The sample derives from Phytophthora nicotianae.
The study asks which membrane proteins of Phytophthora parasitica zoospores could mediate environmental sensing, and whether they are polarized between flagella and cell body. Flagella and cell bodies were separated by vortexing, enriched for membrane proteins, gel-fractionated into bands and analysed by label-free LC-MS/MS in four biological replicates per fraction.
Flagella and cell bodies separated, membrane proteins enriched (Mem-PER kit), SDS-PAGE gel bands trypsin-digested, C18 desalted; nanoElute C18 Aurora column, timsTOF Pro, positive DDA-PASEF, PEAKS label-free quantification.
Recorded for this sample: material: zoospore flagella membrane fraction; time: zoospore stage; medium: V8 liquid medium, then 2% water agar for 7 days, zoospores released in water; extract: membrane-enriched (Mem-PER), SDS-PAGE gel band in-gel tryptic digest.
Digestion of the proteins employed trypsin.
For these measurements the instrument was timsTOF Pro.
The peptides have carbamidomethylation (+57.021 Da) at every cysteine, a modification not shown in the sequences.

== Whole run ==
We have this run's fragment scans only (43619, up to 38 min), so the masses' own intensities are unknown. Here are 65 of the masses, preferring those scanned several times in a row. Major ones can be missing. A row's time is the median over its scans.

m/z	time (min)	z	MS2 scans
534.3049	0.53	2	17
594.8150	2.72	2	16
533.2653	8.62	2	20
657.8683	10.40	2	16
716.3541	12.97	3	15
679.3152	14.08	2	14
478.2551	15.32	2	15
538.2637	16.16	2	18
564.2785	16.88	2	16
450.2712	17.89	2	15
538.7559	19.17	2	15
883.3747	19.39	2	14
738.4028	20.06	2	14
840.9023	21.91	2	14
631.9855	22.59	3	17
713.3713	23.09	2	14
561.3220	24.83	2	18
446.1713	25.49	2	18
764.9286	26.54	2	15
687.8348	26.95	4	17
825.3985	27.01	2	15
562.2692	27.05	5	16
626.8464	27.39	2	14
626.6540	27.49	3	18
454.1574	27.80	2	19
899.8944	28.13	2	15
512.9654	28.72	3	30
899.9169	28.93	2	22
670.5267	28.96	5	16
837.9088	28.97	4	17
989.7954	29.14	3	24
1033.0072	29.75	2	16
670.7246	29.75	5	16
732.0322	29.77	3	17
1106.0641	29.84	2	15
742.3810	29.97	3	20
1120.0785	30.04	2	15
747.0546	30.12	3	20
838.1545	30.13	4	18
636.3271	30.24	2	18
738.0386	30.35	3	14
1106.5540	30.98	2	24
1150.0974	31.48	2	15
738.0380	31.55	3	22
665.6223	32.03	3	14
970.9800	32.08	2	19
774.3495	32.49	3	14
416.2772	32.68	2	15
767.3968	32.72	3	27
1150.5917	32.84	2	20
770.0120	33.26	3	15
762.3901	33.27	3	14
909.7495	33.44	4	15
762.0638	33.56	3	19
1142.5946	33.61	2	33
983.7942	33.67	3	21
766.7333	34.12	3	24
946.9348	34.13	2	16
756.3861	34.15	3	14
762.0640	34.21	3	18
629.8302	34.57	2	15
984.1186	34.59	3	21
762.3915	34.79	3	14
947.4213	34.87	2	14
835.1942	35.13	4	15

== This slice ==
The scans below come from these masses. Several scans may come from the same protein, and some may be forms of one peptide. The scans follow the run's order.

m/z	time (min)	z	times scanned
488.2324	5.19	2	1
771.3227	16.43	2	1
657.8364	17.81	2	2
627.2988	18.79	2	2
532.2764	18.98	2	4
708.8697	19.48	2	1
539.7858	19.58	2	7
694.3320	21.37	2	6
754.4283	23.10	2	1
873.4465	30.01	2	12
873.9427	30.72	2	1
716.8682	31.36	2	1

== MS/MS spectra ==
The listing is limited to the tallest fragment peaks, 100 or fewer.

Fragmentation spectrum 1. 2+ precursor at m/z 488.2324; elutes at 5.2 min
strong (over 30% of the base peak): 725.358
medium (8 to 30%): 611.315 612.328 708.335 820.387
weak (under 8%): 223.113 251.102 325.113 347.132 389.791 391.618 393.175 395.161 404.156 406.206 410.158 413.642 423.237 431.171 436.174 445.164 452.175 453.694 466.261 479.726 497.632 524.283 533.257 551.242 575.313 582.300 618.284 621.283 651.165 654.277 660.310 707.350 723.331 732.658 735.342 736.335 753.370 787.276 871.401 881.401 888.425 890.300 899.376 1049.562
Peak labels: 423.24 is y3 +TFR, 524.28 is y4 +T, 611.32 is y5 +S, 725.36 is y6 +N, 888.43 is y7 +Y, 251.10 is b2 +SY, 452.18 is b4 +NS, 654.28 is b6 +TT, 406.21 is y3-NH3, 707.35 is y6-H2O, 708.34 is y6-NH3, 871.40 is y7-NH3, 347.13 is b3-H2O, 479.73 is prec-NH3++
First choice: SYNSTTFR (high)
From: Necrosis inducing protein NPP1 type (AM587_10006064, W2HPT2)

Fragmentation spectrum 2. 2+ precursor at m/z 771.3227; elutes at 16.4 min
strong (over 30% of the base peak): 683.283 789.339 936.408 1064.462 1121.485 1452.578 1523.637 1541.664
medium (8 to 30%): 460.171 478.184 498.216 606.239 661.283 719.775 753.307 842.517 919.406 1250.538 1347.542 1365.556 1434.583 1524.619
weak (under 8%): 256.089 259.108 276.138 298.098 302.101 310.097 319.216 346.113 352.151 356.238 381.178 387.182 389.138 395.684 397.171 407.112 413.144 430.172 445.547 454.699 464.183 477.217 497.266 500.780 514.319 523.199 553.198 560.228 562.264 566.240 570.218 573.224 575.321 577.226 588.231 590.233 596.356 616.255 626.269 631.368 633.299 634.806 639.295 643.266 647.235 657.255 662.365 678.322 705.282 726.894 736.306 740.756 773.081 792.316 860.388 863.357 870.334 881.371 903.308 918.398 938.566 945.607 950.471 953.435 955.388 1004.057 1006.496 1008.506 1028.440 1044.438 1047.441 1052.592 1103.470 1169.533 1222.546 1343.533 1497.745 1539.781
Peak labels: 478.18 is y5, 606.24 is y6 +Q, 753.31 is y7 +F, 881.37 is y8 +Q, 1044.44 is y9 +Y, 298.10 is b2 +CH, 397.17 is b3 +V, 498.22 is b4 +T, 661.28 is b5 +Y, 789.34 is b6 +Q, 936.41 is b7 +F, 1064.46 is b8 +Q, 1121.49 is b9 +G, 1250.54 is b10 +E, 1365.56 is b11 +D, 683.28 is b11++, 1452.58 is b12 +S, 460.17 is y5-H2O, 588.23 is y6-H2O, 863.36 is y8-H2O, 643.27 is b5-H2O, 918.40 is b7-H2O, 1047.44 is b8-NH3, 1103.47 is b9-H2O, 1347.54 is b11-H2O, 1434.58 is b12-H2O, 276.14 is internal QF, 302.10 is internal GED
First choice: CHVTYQFQGEDSA (high)
From: Ubiquitin-40S ribosomal protein S27a (L914_10173, W2IXD3)

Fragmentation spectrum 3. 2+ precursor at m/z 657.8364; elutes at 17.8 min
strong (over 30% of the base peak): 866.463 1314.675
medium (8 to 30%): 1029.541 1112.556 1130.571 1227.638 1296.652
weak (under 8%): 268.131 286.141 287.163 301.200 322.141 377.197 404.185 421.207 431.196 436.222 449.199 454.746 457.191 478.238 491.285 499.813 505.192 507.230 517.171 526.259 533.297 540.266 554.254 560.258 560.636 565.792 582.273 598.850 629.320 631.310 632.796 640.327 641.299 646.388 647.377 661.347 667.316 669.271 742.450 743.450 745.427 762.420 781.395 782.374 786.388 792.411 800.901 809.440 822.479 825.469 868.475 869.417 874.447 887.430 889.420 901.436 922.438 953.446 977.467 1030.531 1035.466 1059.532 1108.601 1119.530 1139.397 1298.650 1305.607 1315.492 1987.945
Peak labels: 533.30 is y5, 646.39 is y6 +I, 809.44 is y7 +Y, 866.46 is y8 +G, 1029.54 is y9 +Y, 1130.57 is y10 +T, 565.79 is y10++, 1227.64 is y11 +P, 286.14 is b3 +SPT, 449.20 is b4 +Y, 782.37 is b7 +GYI, 792.41 is y7-NH3, 1112.56 is y10-H2O, 268.13 is b3-H2O, 431.20 is b4-H2O, 421.21 is a4, 322.14 is internal TYG
First choice: SPTYGYITSTPK (high)
From: fructokinase (AM587_10015430, W2K2V3)

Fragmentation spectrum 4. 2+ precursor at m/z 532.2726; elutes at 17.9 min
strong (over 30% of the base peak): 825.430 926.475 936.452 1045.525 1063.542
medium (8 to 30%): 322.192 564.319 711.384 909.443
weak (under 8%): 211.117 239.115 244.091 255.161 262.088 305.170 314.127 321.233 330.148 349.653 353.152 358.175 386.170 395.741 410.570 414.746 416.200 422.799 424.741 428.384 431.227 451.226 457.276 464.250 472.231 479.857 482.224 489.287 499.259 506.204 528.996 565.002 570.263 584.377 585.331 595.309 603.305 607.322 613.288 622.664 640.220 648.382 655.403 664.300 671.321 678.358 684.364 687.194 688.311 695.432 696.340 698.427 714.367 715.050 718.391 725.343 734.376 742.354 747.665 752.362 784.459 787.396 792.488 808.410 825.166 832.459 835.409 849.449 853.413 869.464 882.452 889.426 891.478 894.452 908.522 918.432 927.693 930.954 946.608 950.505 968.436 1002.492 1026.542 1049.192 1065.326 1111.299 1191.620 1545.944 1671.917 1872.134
Peak labels: 322.19 is y2 +FR, 451.23 is y3 +E, 564.32 is y4 +I, 711.38 is y5 +F, 825.43 is y6 +N, 926.48 is y7 +T, 239.12 is b2 +HT, 353.15 is b3 +N, 742.35 is b6 +FIE, 889.43 is b7 +F, 808.41 is y6-NH3, 909.44 is y7-NH3, 482.22 is b4-H2O, 595.31 is b5-H2O, 211.12 is a2, 1063.54 is prec
First choice: HTNFIEFR (high)
From: AP complex subunit sigma (AM587_10003821, W2KM23)

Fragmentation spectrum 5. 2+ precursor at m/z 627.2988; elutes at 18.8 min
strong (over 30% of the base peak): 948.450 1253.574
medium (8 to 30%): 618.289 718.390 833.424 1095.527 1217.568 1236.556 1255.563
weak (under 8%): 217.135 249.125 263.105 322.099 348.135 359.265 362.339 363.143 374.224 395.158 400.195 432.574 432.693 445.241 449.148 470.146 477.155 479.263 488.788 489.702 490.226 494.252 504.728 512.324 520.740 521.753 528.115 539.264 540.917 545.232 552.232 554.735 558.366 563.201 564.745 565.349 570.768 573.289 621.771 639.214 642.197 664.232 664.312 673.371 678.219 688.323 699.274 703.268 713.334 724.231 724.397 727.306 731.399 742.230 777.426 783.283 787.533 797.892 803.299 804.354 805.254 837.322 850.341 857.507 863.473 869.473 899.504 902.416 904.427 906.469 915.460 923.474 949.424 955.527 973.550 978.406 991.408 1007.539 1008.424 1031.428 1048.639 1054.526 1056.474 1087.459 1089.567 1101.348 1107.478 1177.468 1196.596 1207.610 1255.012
Peak labels: 359.27 is y3 +IVK, 558.37 is y5 +QA, 718.39 is y6 +C, 833.42 is y7 +D, 948.45 is y8 +D, 1095.53 is y9 +F, 1008.42 is b9, 1107.48 is b10 +V, 539.26 is y9-H2O++, 678.22 is b6-H2O, 618.29 is prec-H2O++
First choice: GTFDDCQAIVK (high)
From: Necrosis inducing protein NPP1 type (AM587_10006064, W2HPT2)

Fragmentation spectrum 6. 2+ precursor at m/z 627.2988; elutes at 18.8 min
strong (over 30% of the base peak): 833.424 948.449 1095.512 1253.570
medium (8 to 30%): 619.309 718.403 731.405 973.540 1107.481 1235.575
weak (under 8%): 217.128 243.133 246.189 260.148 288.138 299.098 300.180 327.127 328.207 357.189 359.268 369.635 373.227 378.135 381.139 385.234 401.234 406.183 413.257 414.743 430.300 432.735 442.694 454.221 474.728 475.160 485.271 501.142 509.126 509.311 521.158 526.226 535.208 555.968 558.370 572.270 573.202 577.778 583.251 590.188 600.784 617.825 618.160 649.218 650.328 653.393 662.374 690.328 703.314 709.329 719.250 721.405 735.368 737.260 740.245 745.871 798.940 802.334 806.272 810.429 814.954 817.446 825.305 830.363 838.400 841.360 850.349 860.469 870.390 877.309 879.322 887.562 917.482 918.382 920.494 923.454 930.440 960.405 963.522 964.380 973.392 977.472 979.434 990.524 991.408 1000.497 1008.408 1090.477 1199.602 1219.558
The same precursor as scan 5 and at about the same time. Recurring here: scan 5's b9, b10, y3, y5, y6, y7, y8 and y9.
Peak labels: 359.27 is y3 +IVK, 430.30 is y4 +A, 558.37 is y5 +Q, 718.40 is y6 +C, 833.42 is y7 +D, 948.45 is y8 +D, 474.73 is y8++, 1095.51 is y9 +F, 1008.41 is b9, 1107.48 is b10 +V, 930.44 is y8-H2O, 288.14 is b3-H2O, 806.27 is b7-H2O, 877.31 is b8-H2O, 475.16 is internal DCQA
First choice: GTFDDCQAIVK (high)
From: Necrosis inducing protein NPP1 type (AM587_10006064, W2HPT2)

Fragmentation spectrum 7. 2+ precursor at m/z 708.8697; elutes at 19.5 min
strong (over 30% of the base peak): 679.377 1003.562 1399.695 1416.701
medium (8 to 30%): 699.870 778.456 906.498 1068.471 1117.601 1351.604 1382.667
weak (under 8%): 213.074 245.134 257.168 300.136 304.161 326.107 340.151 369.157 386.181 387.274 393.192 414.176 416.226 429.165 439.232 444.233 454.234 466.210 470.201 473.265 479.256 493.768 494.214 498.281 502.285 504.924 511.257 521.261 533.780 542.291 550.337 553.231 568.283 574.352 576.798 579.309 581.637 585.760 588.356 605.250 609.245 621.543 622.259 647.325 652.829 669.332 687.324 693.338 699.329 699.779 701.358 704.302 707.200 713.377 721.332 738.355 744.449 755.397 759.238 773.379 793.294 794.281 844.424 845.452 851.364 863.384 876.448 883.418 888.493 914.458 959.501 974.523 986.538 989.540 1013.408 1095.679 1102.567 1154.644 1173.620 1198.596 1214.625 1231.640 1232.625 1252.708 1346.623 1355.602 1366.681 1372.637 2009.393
Peak labels: 387.27 is y3 +IVR, 550.34 is y4 +Y, 679.38 is y5 +E, 778.46 is y6 +V, 906.50 is y7 +Q, 1003.56 is y8 +P, 502.29 is y8++, 1117.60 is y9 +N, 1231.64 is y10 +N, 300.14 is b3 +ANN, 414.18 is b4 +N, 738.36 is b7 +PQV, 888.49 is y7-H2O, 986.54 is y8-NH3, 493.77 is y8-NH3++, 1214.63 is y10-NH3, 622.26 is b6-NH3, 721.33 is b7-NH3, 386.18 is a4, 699.87 is prec-H2O++, 439.23 is internal NPQV, 454.23 is internal PQVE
First choice: ANNNPQVEYIVR (high)
From: Tetratricopeptide repeat protein 26 (AM587_10014255, A0A0W8C5N9)

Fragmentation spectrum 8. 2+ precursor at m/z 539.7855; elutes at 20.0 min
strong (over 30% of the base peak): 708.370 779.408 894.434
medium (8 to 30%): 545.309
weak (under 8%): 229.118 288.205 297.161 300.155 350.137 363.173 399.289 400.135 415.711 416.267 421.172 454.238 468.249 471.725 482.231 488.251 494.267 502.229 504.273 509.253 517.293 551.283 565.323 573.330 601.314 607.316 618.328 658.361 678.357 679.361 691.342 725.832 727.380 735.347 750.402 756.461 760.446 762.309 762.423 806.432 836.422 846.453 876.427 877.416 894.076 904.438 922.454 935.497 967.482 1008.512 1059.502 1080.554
Peak labels: 288.21 is y2 +LR, 416.27 is y3 +Q, 545.31 is y4 +E, 708.37 is y5 +Y, 779.41 is y6 +A, 894.43 is y7 +D, 300.16 is b3 +ALD, 904.44 is b8, 691.34 is y5-NH3, 876.43 is y7-H2O, 877.42 is y7-NH3, 229.12 is internal LD, 350.14 is internal DAY, 421.17 is internal YEQ
First choice: ALDAYEQLR (high)
From: Tetratricopeptide repeat protein 26 (AM587_10014255, A0A0W8C5N9)

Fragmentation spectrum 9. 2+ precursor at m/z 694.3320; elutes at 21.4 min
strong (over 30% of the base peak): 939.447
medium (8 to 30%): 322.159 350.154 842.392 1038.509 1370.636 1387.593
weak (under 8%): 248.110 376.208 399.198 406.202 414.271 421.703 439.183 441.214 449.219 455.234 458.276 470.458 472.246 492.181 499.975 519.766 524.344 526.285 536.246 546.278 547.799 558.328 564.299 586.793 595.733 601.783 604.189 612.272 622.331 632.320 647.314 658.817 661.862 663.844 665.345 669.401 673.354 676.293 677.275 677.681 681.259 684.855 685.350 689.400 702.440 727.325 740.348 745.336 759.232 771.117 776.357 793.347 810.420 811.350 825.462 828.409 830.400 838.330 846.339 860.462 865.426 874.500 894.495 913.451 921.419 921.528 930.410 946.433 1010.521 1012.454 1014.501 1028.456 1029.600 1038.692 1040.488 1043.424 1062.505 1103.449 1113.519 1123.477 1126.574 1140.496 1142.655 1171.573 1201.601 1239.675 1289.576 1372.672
Peak labels: 745.34 is y6, 842.39 is y7 +P, 421.70 is y7++, 939.45 is y8 +P, 1038.51 is y9 +V, 519.77 is y9++, 1201.60 is y10 +Y, 350.15 is b2 +WY, 449.22 is b3 +V, 546.28 is b4 +P, 727.33 is y6-H2O, 921.42 is y8-H2O, 322.16 is a2, 439.18 is internal PPED
First choice: WYVPPPEDQEK (fairly high)
From: AP complex subunit sigma (AM587_10003821, W2KM23)

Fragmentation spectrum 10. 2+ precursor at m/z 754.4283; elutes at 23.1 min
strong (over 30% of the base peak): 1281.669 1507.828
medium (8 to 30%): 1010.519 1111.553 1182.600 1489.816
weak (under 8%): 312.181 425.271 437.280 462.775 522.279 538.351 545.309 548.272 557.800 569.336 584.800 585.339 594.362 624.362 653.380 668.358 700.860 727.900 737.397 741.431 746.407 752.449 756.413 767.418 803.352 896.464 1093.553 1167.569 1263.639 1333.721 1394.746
Peak labels: 312.18 is y2 +HR, 425.27 is y3 +L, 538.35 is y4 +I, 653.38 is y5 +D, 767.42 is y6 +N, 896.46 is y7 +E, 1010.52 is y8 +N, 1111.55 is y9 +T, 1182.60 is y10 +A, 1281.67 is y11 +V, 1394.75 is y12 +I, 741.43 is b7, 1333.72 is b12, 1093.55 is y9-H2O, 1263.64 is y11-H2O, 594.36 is b6-H2O, 1507.83 is prec
First choice: LIVATNENDILHR (fairly high)
From: Necrosis inducing protein NPP1 type (AM587_10006064, W2HPT2)

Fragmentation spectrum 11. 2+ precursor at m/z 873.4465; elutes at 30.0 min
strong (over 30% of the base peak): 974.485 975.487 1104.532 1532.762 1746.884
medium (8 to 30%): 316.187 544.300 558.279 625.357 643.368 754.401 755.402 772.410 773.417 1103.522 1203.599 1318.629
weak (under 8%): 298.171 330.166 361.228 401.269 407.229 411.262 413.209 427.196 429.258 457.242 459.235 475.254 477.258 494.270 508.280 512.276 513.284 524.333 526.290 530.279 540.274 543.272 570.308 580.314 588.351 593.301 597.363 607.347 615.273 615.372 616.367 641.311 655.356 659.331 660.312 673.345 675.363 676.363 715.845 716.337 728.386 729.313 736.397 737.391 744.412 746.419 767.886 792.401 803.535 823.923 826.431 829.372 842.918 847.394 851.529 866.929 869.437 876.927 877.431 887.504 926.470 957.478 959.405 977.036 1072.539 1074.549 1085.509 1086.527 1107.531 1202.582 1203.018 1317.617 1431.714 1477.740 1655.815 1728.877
Peak labels: 475.25 is y4, 675.36 is y6 +SI, 877.43 is y8 +SD, 974.49 is y9 +P, 1103.52 is y10 +E, 1202.58 is y11 +V, 1317.62 is y12 +D, 715.85 is y13++ +L, 316.19 is b3 +TIT, 544.30 is b5 +LD, 643.37 is b6 +V, 772.41 is b7 +E, 457.24 is y4-H2O, 1085.51 is y10-H2O, 298.17 is b3-H2O, 411.26 is b4-H2O, 526.29 is b5-H2O, 625.36 is b6-H2O, 754.40 is b7-H2O, 615.37 is a6, 744.41 is a7, 330.17 is internal TLD
First choice: TITLDVEPSDSIDNVK (high)
From: Ubiquitin-40S ribosomal protein S27a (L914_10173, W2IXD3)

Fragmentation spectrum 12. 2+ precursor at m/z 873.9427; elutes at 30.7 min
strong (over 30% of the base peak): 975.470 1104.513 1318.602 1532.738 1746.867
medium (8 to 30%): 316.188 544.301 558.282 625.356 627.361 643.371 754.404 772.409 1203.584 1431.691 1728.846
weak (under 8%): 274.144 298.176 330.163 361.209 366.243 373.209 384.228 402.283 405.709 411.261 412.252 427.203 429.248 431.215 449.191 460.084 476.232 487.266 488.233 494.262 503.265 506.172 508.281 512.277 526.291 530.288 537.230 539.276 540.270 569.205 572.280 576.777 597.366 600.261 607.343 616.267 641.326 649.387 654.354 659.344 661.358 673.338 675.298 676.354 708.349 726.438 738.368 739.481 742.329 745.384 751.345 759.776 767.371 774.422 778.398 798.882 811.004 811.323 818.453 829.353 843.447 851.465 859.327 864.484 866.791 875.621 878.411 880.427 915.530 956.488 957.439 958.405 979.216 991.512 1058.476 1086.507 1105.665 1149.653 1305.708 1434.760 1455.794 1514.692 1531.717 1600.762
Against scan 11, this peptide measures about 0.99 Da heavier. Recurring here: scan 11's b3, b5, b6 and b7. Shifted by that mass: scan 11's y6 to 676.35, y8 to 878.41, y9 to 975.47, y10 to 1104.51, y11 to 1203.58.
Peak labels: 361.21 is y3 +N[Deamidated]VK, 476.23 is y4 +D, 676.35 is y6 +SI, 878.41 is y8 +SD, 975.47 is y9 +P, 488.23 is y9++, 1104.51 is y10 +E, 1203.58 is y11 +V, 1318.60 is y12 +D, 1431.69 is y13 +L, 1532.74 is y14 +T, 316.19 is b3 +TIT, 544.30 is b5 +LD, 643.37 is b6 +V, 772.41 is b7 +E, 956.49 is b9 +PS, 1600.76 is b15, 1086.51 is y10-H2O, 298.18 is b3-H2O, 411.26 is b4-H2O, 526.29 is b5-H2O, 625.36 is b6-H2O, 754.40 is b7-H2O, 851.47 is b8-H2O, 1746.87 is prec
First choice: TITLDVEPSDSIDN[Deamidated]VK (fairly high)
From: Ubiquitin-40S ribosomal protein S27a (L914_10173, W2IXD3)

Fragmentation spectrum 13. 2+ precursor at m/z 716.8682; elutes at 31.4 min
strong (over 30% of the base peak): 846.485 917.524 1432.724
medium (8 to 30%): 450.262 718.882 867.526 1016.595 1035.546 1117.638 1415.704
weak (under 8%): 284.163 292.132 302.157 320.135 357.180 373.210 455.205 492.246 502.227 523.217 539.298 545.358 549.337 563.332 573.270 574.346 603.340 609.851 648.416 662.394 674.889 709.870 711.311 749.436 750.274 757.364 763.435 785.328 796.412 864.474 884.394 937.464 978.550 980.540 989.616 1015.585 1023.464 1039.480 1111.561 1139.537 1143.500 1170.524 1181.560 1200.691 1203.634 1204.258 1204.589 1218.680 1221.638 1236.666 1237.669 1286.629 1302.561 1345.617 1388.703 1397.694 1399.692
Peak labels: 549.34 is y5, 648.42 is y6 +V, 763.44 is y7 +D, 864.47 is y8 +T, 1035.55 is y10 +GN, 1221.64 is y11 +W, 455.21 is b4, 785.33 is b7 +NTD, 884.39 is b8 +V, 1139.54 is b11 +VGV, 1286.63 is b12 +F, 373.21 is y7-H2O++, 846.49 is y8-H2O, 1203.63 is y11-H2O, 1204.59 is y11-NH3, 1023.46 is b10-NH3, 1111.56 is a11, 1432.72 is prec
First choice: PNWGNTDVVGVFK (high)
From: fructokinase (AM587_10015430, W2K2V3)

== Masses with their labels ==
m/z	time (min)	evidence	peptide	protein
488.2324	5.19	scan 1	SYNSTTFR	Necrosis inducing protein NPP1 type (W2HPT2)
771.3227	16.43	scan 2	CHVTYQFQGEDSA	Ubiquitin-40S ribosomal protein S27a (W2IXD3)
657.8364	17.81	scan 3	SPTYGYITSTPK	fructokinase (W2K2V3)
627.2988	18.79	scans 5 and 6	GTFDDCQAIVK	Necrosis inducing protein NPP1 type (W2HPT2)
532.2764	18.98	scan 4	HTNFIEFR	AP complex subunit sigma (W2KM23)
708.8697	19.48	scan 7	ANNNPQVEYIVR	Tetratricopeptide repeat protein 26 (A0A0W8C5N9)
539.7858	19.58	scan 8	ALDAYEQLR	Tetratricopeptide repeat protein 26 (A0A0W8C5N9)
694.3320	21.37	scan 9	WYVPPPEDQEK	AP complex subunit sigma (W2KM23)
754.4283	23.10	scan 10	LIVATNENDILHR	Necrosis inducing protein NPP1 type (W2HPT2)
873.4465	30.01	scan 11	TITLDVEPSDSIDNVK	Ubiquitin-40S ribosomal protein S27a (W2IXD3)
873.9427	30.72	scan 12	TITLDVEPSDSIDN[Deamidated]VK	Ubiquitin-40S ribosomal protein S27a (W2IXD3)
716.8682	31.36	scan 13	PNWGNTDVVGVFK	fructokinase (W2K2V3)

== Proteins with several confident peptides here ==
- Scans 1, 5, 6 and 10: 3 peptides of Necrosis inducing protein NPP1 type (AM587_10006064, W2HPT2). These scans cover residues 83-90, 207-217 and 293-305 of its 532 residues.
- Scans 2, 11 and 12: 2 peptides of Ubiquitin-40S ribosomal protein S27a (L914_10173, W2IXD3). These scans cover residues 12-27 and 144-156 of its 156 residues.
- Scans 3 and 13: 2 peptides of fructokinase (AM587_10015430, W2K2V3). These scans cover residues 70-94 of its 294 residues.
- Scans 4 and 9: 2 peptides of AP complex subunit sigma (AM587_10003821, W2KM23). These scans cover residues 32-42 and 60-67 of its 156 residues.
- Scans 7 and 8: 2 peptides of Tetratricopeptide repeat protein 26 (AM587_10014255, A0A0W8C5N9). These scans cover residues 85-93 and 536-547 of its 560 residues.